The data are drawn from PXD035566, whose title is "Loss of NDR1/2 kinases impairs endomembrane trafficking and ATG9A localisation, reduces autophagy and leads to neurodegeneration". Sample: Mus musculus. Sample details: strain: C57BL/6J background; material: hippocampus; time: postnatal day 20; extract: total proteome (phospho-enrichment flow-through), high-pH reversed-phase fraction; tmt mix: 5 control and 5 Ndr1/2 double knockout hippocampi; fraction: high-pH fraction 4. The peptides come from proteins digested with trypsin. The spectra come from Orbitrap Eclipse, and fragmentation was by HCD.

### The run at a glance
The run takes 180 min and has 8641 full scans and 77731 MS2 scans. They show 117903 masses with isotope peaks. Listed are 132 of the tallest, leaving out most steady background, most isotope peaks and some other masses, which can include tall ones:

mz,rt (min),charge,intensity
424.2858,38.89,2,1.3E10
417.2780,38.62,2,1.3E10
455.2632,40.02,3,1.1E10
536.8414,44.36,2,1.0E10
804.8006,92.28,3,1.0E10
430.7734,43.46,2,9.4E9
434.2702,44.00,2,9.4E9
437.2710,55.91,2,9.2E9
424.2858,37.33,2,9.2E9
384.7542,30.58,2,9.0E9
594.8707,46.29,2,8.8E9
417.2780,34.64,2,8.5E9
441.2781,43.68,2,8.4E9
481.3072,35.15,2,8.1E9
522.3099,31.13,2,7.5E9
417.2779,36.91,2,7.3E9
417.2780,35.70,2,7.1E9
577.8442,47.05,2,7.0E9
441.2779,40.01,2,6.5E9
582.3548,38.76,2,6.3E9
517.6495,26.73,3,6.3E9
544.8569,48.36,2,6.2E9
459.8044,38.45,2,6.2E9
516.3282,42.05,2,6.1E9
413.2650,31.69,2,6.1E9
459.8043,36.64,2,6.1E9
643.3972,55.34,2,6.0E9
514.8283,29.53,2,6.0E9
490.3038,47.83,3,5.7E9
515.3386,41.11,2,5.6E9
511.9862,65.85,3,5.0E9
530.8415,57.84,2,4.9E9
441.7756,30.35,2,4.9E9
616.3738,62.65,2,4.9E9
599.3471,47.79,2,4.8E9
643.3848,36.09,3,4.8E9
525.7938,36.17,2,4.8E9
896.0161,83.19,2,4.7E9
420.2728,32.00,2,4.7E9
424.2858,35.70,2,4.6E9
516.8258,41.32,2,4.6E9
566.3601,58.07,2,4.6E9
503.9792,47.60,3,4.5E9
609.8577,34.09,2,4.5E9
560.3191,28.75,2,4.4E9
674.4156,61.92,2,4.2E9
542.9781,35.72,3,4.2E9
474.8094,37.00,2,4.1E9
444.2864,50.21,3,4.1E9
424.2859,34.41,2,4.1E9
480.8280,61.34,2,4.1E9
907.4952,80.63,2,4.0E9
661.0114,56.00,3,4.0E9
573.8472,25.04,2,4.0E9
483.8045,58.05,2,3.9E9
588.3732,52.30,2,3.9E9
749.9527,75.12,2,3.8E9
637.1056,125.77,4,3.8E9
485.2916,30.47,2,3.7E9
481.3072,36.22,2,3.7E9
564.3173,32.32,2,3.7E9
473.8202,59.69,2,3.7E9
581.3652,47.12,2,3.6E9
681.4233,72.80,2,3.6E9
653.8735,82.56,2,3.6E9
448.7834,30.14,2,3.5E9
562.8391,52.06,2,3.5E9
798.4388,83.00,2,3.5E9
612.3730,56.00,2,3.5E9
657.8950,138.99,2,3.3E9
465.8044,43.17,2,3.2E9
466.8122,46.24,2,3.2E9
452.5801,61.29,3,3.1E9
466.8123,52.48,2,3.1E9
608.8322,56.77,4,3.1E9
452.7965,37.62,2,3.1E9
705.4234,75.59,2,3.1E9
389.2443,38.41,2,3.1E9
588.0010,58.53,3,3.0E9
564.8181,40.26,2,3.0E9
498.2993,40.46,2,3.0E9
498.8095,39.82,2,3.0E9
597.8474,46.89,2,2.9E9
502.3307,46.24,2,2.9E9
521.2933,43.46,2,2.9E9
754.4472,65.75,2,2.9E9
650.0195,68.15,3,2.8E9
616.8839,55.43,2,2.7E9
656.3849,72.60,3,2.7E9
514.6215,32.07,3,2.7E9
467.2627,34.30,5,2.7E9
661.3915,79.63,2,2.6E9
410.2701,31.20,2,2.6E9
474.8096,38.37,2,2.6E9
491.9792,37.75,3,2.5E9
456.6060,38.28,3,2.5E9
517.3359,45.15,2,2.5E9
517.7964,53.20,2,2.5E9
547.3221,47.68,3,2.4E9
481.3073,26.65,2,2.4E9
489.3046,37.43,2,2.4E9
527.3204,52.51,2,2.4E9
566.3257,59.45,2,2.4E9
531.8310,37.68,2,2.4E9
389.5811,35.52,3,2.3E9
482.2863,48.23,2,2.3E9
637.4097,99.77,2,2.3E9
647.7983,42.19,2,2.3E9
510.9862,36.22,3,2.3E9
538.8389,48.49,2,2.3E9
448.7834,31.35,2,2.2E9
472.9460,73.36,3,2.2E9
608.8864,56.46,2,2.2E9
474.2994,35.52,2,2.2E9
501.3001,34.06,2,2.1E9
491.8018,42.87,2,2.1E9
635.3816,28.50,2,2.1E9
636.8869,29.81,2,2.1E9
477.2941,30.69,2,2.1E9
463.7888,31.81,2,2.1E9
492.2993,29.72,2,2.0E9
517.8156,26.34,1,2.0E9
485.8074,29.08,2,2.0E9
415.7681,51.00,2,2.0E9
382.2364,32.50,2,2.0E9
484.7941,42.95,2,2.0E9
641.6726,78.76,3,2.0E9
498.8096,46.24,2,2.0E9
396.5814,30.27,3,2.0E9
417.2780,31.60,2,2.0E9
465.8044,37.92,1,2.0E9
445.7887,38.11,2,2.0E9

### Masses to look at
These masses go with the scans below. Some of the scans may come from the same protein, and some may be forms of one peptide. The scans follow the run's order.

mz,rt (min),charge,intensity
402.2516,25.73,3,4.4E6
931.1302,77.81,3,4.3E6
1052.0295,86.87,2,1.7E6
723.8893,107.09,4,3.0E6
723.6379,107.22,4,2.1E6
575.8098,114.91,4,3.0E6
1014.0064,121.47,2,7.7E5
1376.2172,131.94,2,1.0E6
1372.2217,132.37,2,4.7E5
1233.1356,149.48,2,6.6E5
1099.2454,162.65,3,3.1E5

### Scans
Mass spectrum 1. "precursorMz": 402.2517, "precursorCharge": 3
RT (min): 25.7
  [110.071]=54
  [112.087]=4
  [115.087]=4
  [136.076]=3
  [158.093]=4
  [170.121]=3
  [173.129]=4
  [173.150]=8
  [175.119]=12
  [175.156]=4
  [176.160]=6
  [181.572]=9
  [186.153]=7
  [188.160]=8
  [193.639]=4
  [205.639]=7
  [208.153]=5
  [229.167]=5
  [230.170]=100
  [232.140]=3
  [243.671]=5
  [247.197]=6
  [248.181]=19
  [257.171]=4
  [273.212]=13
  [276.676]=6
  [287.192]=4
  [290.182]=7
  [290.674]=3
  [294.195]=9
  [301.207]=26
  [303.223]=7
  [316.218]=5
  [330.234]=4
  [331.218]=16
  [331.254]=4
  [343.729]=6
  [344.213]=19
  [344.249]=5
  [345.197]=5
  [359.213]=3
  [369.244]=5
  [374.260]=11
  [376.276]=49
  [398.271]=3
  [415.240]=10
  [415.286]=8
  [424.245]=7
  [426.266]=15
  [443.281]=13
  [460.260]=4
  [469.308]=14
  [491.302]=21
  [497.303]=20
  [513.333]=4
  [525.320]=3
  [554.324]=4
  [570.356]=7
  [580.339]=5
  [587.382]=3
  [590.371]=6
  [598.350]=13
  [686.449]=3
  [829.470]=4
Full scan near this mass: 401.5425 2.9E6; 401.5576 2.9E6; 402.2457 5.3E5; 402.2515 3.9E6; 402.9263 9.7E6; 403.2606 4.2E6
Putative IDs:
* (+229.16)-RGATVDK(+229.16), probability 0.95
Protein: Pre-mRNA-processing-splicing factor 8 (Prpf8, Q99PV0)
Peaks accounted for:
376.28 → y1
491.30 → y2
590.37 → y3
193.64 → b1^2+
829.47 → b6
415.24 → b6^2+
426.27 → b2-NH3
497.30 → b3-NH3
598.35 → b4-NH3
112.09 → imm R-NH3
230.17 → cleaved tag

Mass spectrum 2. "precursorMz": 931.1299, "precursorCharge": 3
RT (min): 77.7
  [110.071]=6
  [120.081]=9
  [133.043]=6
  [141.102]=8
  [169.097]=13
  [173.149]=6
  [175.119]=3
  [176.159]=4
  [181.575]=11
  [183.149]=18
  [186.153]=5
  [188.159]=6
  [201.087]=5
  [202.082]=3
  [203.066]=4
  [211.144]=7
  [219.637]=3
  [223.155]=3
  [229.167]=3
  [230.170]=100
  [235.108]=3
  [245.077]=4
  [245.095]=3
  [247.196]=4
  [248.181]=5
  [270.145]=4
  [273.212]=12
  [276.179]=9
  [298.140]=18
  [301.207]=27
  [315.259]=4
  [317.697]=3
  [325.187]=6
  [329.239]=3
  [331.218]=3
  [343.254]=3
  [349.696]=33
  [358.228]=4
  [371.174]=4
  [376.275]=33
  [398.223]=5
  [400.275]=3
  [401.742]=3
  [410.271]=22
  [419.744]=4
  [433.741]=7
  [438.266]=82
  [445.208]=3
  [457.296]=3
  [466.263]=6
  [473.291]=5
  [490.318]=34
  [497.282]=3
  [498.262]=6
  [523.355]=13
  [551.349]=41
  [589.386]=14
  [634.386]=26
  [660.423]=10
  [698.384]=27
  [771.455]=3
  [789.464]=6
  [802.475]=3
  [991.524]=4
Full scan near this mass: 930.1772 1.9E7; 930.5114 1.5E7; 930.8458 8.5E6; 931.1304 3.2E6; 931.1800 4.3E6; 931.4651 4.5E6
Putative IDs:
* (+229.16)-AHIM(+15.99)PAEFSSC(+57.02)PLNSDEAVNK(+229.16), probability 0.99
Protein: Ester hydrolase C11orf54 homolog (Q91V76)
Peaks accounted for:
376.28 → y1
490.32 → y2
589.39 → y3
660.42 → y4
789.46 → y5
991.52 → y7
301.21 → b1
438.27 → b2
219.64 → b2^2+
551.35 → b3
276.18 → b3^2+
698.38 → b4
349.70 → b4^2+
398.22 → b5^2+
433.74 → b6^2+
498.26 → b7^2+
473.29 → y2-NH3
771.46 → y5-H2O
634.39 → b4-CH4SO
802.48 → b6-CH4SO
273.21 → a1
410.27 → a2
523.36 → a3
141.10 → int. PA-CO
169.10 → int. PA
183.15 → int. PL-CO
201.09 → int. AE
202.08 → int. NS
203.07 → int. SD
211.14 → int. PL
235.11 → int. FS
245.08 → int. DE
245.10 → int. M(+15.99)P
298.14 → int. PAE
325.19 → int. PLN
371.17 → int. C(+57.02)PL
445.21 → int. PAEF
110.07 → imm H
120.08 → imm F
133.04 → imm C(cam)
230.17 → cleaved tag

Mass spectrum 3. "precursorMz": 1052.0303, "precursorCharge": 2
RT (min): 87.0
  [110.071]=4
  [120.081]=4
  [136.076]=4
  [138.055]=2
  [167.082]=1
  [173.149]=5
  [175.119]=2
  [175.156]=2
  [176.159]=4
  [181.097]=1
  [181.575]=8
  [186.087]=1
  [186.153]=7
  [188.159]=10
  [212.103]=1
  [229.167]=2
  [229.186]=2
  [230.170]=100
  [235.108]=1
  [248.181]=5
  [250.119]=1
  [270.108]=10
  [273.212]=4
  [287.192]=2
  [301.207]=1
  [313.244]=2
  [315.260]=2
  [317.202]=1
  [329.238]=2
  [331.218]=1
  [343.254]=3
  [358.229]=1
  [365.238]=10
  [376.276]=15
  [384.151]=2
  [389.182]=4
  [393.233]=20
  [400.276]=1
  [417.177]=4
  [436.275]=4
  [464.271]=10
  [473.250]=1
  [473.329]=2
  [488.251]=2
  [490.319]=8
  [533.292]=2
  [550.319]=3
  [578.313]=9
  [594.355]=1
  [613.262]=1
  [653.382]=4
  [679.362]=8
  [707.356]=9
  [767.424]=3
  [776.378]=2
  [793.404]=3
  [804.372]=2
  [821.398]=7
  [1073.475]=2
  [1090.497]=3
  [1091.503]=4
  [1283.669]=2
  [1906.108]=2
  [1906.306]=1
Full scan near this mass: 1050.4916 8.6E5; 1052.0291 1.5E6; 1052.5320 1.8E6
Putative IDs:
* (+229.16)-YANENPGDFVNYNK(+229.16), probability 0.99
Protein: Inactive phospholipase C-like protein 2 (Plcl2, Q8K394)
Peaks accounted for:
376.28 → y1
490.32 → y2
653.38 → y3
767.42 → y4
393.23 → b1
464.27 → b2
578.31 → b3
707.36 → b4
821.40 → b5
1090.50 → b8
804.37 → b5-NH3
1073.48 → b8-NH3
365.24 → a1
436.28 → a2
550.32 → a3
679.36 → a4
793.40 → a5
270.11 → int. PGD
384.15 → int. NPGD
417.18 → int. PGDF
120.08 → imm F
136.08 → imm Y
230.17 → cleaved tag
1091.50 → b8 iso1

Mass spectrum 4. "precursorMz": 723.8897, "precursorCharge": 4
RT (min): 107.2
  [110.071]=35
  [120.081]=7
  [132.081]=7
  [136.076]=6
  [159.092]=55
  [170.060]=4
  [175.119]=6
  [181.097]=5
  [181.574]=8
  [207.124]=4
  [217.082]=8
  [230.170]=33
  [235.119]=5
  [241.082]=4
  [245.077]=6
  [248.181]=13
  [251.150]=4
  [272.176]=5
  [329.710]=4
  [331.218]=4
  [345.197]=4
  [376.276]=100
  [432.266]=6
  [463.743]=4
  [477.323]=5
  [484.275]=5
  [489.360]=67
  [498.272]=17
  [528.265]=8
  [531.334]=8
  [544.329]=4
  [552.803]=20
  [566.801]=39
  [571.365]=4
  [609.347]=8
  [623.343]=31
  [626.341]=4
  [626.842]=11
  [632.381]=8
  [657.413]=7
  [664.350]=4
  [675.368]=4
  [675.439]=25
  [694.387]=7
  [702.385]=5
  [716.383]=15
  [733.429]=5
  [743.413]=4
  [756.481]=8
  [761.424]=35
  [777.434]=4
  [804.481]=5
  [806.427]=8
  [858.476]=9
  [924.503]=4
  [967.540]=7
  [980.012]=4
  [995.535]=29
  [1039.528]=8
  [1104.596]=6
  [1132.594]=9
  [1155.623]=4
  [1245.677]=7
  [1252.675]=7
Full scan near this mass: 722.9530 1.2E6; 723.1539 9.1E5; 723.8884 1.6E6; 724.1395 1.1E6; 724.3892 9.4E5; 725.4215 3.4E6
Putative IDs:
* (+229.16)-TTVTEPHHIWPTLTDEEWIK(+229.16) with an M+1 precursor, probability 0.99
Protein: Pre-mRNA-processing-splicing factor 8 (Prpf8, Q99PV0)
Peaks accounted for:
376.28 → y1
489.36 → y2
675.44 → y3
804.48 → y4
331.22 → b1
432.27 → b2
531.33 → b3
632.38 → b4
761.42 → b5
858.48 → b6
995.54 → b7
498.27 → b7^2+
1132.59 → b8
566.80 → b8^2+
1245.68 → b9
623.34 → b9^2+
716.38 → b10^2+
980.01 → b15^2+
329.71 → y3-NH3^2+
743.41 → b5-H2O
806.43 → b12-H2O^2+
733.43 → a5
967.54 → a7
1104.60 → a8
207.12 → int. PH-CO
217.08 → int. TD
235.12 → int. PH
245.08 → int. DE
251.15 → int. HI
528.27 → int. PTLTD
110.07 → imm H
159.09 → imm W
230.17 → cleaved tag

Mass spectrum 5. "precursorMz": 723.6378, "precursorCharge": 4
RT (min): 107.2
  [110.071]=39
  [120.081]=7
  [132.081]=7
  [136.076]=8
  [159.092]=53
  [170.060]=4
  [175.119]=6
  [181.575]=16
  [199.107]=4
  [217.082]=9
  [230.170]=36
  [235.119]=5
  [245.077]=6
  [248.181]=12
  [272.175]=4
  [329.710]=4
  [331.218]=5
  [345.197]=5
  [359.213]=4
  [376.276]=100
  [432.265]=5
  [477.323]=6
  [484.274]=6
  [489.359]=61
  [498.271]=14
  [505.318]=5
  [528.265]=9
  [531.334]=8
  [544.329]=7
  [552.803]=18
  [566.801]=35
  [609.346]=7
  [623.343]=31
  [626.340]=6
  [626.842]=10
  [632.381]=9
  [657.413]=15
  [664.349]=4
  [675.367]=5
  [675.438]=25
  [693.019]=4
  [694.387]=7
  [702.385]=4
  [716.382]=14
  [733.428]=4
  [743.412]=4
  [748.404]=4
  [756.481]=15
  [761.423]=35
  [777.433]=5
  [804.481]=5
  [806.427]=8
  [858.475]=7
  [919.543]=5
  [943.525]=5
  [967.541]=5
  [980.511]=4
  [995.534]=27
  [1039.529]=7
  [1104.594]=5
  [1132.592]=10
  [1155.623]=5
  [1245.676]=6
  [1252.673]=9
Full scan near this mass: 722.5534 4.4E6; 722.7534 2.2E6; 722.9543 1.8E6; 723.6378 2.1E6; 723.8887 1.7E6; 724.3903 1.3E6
Putative IDs:
* (+229.16)-TTVTEPHHIWPTLTDEEWIK(+229.16), probability 0.99
Protein: Pre-mRNA-processing-splicing factor 8 (Prpf8, Q99PV0)
Peaks accounted for:
376.28 → y1
489.36 → y2
675.44 → y3
804.48 → y4
331.22 → b1
432.27 → b2
531.33 → b3
632.38 → b4
761.42 → b5
858.48 → b6
995.53 → b7
498.27 → b7^2+
1132.59 → b8
566.80 → b8^2+
1245.68 → b9
623.34 → b9^2+
716.38 → b10^2+
329.71 → y3-NH3^2+
743.41 → b5-H2O
806.43 → b12-H2O^2+
733.43 → a5
967.54 → a7
1104.59 → a8
199.11 → int. PT
217.08 → int. TD
235.12 → int. PH
245.08 → int. DE
528.27 → int. PTLTD
110.07 → imm H
159.09 → imm W
230.17 → cleaved tag

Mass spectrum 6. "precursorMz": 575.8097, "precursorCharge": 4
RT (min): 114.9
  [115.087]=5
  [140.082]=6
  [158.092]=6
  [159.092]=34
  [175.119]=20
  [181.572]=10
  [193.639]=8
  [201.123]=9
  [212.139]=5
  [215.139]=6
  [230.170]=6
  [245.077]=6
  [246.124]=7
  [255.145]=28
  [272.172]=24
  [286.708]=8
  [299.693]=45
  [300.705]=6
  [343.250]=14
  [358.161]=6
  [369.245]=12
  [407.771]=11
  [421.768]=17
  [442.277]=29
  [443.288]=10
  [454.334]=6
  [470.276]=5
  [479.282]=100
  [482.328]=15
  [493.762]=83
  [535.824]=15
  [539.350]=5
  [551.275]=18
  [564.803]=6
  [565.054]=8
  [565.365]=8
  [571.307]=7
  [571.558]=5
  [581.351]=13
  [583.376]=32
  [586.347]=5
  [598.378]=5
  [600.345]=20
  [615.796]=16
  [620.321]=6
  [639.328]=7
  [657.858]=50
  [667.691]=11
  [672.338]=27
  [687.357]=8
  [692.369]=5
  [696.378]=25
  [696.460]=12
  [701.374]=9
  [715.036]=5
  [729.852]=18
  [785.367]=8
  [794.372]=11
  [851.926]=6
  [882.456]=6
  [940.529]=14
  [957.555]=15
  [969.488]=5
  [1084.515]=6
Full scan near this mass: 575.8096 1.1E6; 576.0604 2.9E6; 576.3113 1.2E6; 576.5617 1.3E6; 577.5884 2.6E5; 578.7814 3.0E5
Putative IDs:
* (+229.16)-RLTLEDLEDSWDRGIPR, probability 0.99
Protein: Pre-mRNA-processing-splicing factor 8 (Prpf8, Q99PV0)
Peaks accounted for:
175.12 → y1
272.17 → y2
442.28 → y4
598.38 → y5
299.69 → y5^2+
493.76 → y8^2+
551.28 → y9^2+
615.80 → y10^2+
672.34 → y11^2+
729.85 → y12^2+
794.37 → y13^2+
193.64 → b1^2+
300.71 → b3^2+
421.77 → b5^2+
957.56 → b6
479.28 → b6^2+
535.82 → b7^2+
600.35 → b8^2+
657.86 → b9^2+
701.37 → b10^2+
851.93 → b12^2+
620.32 → b13^3+
639.33 → b14^3+
158.09 → y1-NH3
255.15 → y2-NH3
581.35 → y5-NH3
696.38 → y6-NH3
882.46 → y7-NH3
969.49 → y8-NH3
1084.52 → y9-NH3
785.37 → y13-H2O^2+
482.33 → b2-NH3
583.38 → b3-NH3
696.46 → b4-NH3
940.53 → b6-NH3
470.28 → b6-H2O^2+
692.37 → b10-H2O^2+
571.31 → parent-H2O^4+
571.56 → parent-NH3^4+
215.14 → int. LT
245.08 → int. ED
358.16 → int. LED
159.09 → imm W
230.17 → cleaved tag

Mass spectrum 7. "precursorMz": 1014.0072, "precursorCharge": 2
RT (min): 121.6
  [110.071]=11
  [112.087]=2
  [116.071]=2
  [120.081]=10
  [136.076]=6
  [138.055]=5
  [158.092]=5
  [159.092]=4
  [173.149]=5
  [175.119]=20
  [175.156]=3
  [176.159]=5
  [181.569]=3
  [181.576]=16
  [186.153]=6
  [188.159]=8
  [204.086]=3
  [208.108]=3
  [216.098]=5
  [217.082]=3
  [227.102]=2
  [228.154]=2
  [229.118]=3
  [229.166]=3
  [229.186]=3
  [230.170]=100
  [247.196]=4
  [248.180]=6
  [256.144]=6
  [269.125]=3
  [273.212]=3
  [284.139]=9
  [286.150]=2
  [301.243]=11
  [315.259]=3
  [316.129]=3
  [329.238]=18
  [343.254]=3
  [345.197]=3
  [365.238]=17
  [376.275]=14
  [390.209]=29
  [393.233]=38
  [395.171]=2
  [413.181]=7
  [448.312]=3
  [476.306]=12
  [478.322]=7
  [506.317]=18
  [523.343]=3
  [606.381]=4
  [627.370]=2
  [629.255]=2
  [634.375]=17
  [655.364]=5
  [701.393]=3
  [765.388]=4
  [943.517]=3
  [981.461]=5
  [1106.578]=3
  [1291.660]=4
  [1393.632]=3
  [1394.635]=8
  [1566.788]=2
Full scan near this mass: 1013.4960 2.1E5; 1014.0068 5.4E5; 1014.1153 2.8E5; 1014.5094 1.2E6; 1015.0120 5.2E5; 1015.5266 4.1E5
Putative IDs:
* (+229.16)-YIQPWESEFIDSQR, probability 0.99
Protein: Pre-mRNA-processing-splicing factor 8 (Prpf8, Q99PV0)
Peaks accounted for:
175.12 → y1
390.21 → y3
765.39 → y6
981.46 → y8
1393.63 → y11
393.23 → b1
506.32 → b2
634.38 → b3
158.09 → y1-NH3
286.15 → y2-NH3
365.24 → a1
478.32 → a2
606.38 → a3
395.17 → int. PWE-H2O
413.18 → int. PWE
629.26 → int. PWESE
112.09 → imm R-NH3
120.08 → imm F
136.08 → imm Y
159.09 → imm W
230.17 → cleaved tag

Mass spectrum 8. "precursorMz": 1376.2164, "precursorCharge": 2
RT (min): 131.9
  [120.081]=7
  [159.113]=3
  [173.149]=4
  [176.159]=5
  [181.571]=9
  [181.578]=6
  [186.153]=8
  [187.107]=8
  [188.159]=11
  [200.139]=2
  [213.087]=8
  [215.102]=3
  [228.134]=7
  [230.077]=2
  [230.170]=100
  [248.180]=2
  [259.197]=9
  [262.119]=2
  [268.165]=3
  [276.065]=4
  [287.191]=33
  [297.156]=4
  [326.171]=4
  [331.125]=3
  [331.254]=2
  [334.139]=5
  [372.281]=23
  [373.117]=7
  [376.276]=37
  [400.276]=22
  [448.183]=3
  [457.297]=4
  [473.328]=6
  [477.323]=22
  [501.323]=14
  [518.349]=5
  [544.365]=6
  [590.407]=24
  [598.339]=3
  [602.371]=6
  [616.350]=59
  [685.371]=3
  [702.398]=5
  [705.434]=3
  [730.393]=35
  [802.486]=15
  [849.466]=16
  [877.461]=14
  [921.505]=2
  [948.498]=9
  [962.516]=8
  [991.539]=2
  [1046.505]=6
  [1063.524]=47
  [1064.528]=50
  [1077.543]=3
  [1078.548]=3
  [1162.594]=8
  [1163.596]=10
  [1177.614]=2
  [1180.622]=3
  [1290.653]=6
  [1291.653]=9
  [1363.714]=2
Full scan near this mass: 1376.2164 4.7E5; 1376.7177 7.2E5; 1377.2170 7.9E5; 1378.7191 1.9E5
Putative IDs:
* (+229.16)-GLTDNFADVQVSVVDC(+57.02)PDLTK(+229.16), probability 0.99
Protein: Ester hydrolase C11orf54 homolog (Q91V76)
Peaks accounted for:
376.28 → y1
477.32 → y2
590.41 → y3
705.43 → y4
802.49 → y5
962.52 → y6
1077.54 → y7
287.19 → b1
400.28 → b2
501.32 → b3
616.35 → b4
730.39 → b5
877.46 → b6
948.50 → b7
1063.52 → b8
1162.59 → b9
1290.65 → b10
598.34 → b4-H2O
1046.51 → b8-NH3
259.20 → a1
372.28 → a2
473.33 → a3
702.40 → a5
849.47 → a6
159.11 → int. VS-CO
187.11 → int. VS
200.14 → int. VQ-CO
213.09 → int. PD
215.10 → int. DV
228.13 → int. VQ
230.08 → int. DN
262.12 → int. NF
276.07 → int. DC(+57.02)
326.17 → int. PDL
331.13 → int. TDN
334.14 → int. FAD
373.12 → int. DC(+57.02)P
448.18 → int. DNFA
120.08 → imm F
230.17 → cleaved tag
1064.53 → b8 iso1
1078.55 → y7 iso1
1163.60 → b9 iso1

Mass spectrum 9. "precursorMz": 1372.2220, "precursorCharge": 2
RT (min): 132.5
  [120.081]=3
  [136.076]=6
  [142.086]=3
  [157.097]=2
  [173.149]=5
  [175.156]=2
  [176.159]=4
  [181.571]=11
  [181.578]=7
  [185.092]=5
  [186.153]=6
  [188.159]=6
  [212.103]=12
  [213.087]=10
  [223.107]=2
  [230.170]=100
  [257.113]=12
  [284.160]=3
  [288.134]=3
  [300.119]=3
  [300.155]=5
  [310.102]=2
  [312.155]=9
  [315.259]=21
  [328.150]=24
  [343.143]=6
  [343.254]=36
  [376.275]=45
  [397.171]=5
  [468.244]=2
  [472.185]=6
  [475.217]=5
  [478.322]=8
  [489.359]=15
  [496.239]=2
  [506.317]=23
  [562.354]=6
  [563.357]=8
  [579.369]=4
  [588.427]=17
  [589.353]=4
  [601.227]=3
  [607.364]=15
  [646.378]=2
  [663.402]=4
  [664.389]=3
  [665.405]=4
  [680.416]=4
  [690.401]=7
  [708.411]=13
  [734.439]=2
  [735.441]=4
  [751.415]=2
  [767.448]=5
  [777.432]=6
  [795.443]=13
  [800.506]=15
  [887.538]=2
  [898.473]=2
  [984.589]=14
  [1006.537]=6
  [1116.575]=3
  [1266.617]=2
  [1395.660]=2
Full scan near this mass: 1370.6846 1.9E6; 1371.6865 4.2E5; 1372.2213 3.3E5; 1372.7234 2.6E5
Putative IDs:
* (+229.16)-LYTTSPNMEESYLPSPDVLK(+229.16) with an M+1 precursor, probability 0.99
Protein: Inactive phospholipase C-like protein 2 (Plcl2, Q8K394)
Peaks accounted for:
376.28 → y1
489.36 → y2
588.43 → y3
800.51 → y5
887.54 → y6
984.59 → y7
343.25 → b1
506.32 → b2
607.36 → b3
708.41 → b4
795.44 → b5
1006.54 → b7
1266.62 → b9
1395.66 → b10
589.35 → b3-H2O
690.40 → b4-H2O
777.43 → b5-H2O
315.26 → a1
478.32 → a2
579.37 → a3
680.42 → a4
767.45 → a5
157.10 → int. SP-CO
185.09 → int. SP
212.10 → int. PN
213.09 → int. PD
300.12 → int. SPD
312.16 → int. PDV
343.14 → int. PNM
397.17 → int. PSPD
472.19 → int. PNME
496.24 → int. PSPDV
601.23 → int. PNMEE
136.08 → imm Y
230.17 → cleaved tag

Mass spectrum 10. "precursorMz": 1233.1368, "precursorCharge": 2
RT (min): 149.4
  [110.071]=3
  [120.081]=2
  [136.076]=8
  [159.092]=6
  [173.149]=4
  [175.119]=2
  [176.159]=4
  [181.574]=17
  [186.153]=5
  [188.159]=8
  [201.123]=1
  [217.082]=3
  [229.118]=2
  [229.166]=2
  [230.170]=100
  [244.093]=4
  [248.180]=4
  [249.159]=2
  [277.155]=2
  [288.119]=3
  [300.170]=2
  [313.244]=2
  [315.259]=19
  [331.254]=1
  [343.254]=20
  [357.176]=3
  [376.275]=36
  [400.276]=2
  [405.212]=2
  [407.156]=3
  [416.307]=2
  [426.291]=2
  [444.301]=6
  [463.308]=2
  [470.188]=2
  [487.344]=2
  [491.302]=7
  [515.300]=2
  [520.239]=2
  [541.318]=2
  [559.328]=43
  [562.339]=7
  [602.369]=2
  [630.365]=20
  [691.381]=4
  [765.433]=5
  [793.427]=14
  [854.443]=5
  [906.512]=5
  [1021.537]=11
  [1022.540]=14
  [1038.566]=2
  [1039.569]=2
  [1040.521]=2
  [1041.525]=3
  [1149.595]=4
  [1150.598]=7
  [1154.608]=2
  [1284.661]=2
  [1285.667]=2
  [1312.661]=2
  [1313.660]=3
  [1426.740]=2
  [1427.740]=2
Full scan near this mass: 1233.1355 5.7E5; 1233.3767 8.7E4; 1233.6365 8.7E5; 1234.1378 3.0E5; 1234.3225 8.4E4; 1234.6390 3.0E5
Putative IDs:
* (+229.16)-ITDAYLDQYLWYEADK(+229.16), probability 0.99
Protein: Pre-mRNA-processing-splicing factor 8 (Prpf8, Q99PV0)
Peaks accounted for:
376.28 → y1
491.30 → y2
562.34 → y3
691.38 → y4
854.44 → y5
1040.52 → y6
343.25 → b1
444.30 → b2
559.33 → b3
630.37 → b4
793.43 → b5
906.51 → b6
1021.54 → b7
1149.60 → b8
1312.66 → b9
426.29 → b2-H2O
541.32 → b3-H2O
315.26 → a1
416.31 → a2
602.37 → a4
765.43 → a5
1284.66 → a9
201.12 → int. LD-CO
217.08 → int. TD
229.12 → int. LD
244.09 → int. DQ
249.16 → int. YL-CO
277.16 → int. YL
288.12 → int. TDA
300.17 → int. LW
357.18 → int. LDQ
405.21 → int. QYL
407.16 → int. DQY
520.24 → int. YLDQ
136.08 → imm Y
159.09 → imm W
230.17 → cleaved tag
1285.67 → a9 iso1
1313.66 → b9 iso1

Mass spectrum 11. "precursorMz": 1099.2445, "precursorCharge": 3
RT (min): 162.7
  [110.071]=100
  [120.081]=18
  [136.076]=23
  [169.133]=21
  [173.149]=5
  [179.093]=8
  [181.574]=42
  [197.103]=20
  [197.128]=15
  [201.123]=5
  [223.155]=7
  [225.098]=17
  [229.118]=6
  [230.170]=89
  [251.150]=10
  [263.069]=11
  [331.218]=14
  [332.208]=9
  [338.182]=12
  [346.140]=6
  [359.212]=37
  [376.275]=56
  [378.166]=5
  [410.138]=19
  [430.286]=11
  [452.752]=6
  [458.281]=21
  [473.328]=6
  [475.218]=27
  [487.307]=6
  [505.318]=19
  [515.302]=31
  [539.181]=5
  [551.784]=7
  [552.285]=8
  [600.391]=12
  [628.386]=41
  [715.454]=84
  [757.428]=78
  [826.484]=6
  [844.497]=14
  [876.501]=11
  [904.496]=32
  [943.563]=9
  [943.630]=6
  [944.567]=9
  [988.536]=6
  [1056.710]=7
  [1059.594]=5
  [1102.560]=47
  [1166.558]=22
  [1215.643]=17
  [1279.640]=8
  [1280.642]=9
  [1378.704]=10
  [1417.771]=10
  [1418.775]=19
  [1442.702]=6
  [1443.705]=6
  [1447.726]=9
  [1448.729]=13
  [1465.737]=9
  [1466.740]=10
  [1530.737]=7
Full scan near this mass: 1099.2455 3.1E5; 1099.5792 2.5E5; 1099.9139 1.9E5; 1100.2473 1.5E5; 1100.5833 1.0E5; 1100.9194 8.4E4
Putative IDs:
* (+229.16)-EVGIEFM(+15.99)DLYSHLVPVYDVEPLEK(+229.16), probability 0.99
Protein: Pre-mRNA-processing-splicing factor 8 (Prpf8, Q99PV0)
Peaks accounted for:
376.28 → y1
505.32 → y2
715.45 → y4
844.50 → y5
943.56 → y6
1417.77 → y10
359.21 → b1
458.28 → b2
515.30 → b3
628.39 → b4
757.43 → b5
904.50 → b6
1166.56 → b8
1279.64 → b9
1442.70 → b10
600.39 → y3-H2O
826.48 → y5-H2O
1102.56 → b8-CH4SO
1215.64 → b9-CH4SO
1378.70 → b10-CH4SO
1465.74 → b11-CH4SO
331.22 → a1
430.29 → a2
487.31 → a3
876.50 → a6
169.13 → int. VP-CO
197.10 → int. SH-CO
197.13 → int. VP
201.12 → int. DL-CO
223.16 → int. HL-CO
225.10 → int. SH
229.12 → int. DL
251.15 → int. HL
263.07 → int. M(+15.99)D
338.18 → int. SHL
378.17 → int. VYD
410.14 → int. FM(+15.99)D
475.22 → int. PVYD
539.18 → int. EFM(+15.99)D
110.07 → imm H
120.08 → imm F
136.08 → imm Y
230.17 → cleaved tag
944.57 → y6 iso1
1280.64 → b9 iso1
1443.71 → b10 iso1
1466.74 → b11-CH4SO iso1

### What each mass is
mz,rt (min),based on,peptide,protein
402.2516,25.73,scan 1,(+229.16)-RGATVDK(+229.16),Prpf8
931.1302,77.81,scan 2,(+229.16)-AHIM(+15.99)PAEFSSC(+57.02)PLNSDEAVNK(+229.16),Ester hydrolase C11orf54 homolog (Q91V76)
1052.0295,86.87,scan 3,(+229.16)-YANENPGDFVNYNK(+229.16),Plcl2
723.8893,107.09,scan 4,(+229.16)-TTVTEPHHIWPTLTDEEWIK(+229.16) with an M+1 precursor,Prpf8
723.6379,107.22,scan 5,(+229.16)-TTVTEPHHIWPTLTDEEWIK(+229.16),Prpf8
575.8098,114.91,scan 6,(+229.16)-RLTLEDLEDSWDRGIPR,Prpf8
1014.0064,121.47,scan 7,(+229.16)-YIQPWESEFIDSQR,Prpf8
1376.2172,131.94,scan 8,(+229.16)-GLTDNFADVQVSVVDC(+57.02)PDLTK(+229.16),Ester hydrolase C11orf54 homolog (Q91V76)
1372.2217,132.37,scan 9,(+229.16)-LYTTSPNMEESYLPSPDVLK(+229.16) with an M+1 precursor,Plcl2
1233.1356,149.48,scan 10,(+229.16)-ITDAYLDQYLWYEADK(+229.16),Prpf8
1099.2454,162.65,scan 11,(+229.16)-EVGIEFM(+15.99)DLYSHLVPVYDVEPLEK(+229.16),Prpf8

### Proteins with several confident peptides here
- Scans 1, 4, 5, 6, 7, 10 and 11: 6 peptides of Pre-mRNA-processing-splicing factor 8 (Prpf8, Q99PV0). These scans cover residues 763-769, 893-932, 1371-1384, 1402-1418 and 1959-1978 of its 2335 residues.
- Scans 2 and 8: 2 peptides of Ester hydrolase C11orf54 homolog (Q91V76). These scans cover residues 23-43 and 216-236 of its 315 residues.
- Scans 3 and 9: 2 peptides of Inactive phospholipase C-like protein 2 (Plcl2, Q8K394). These scans cover residues 544-563 and 657-670 of its 1128 residues.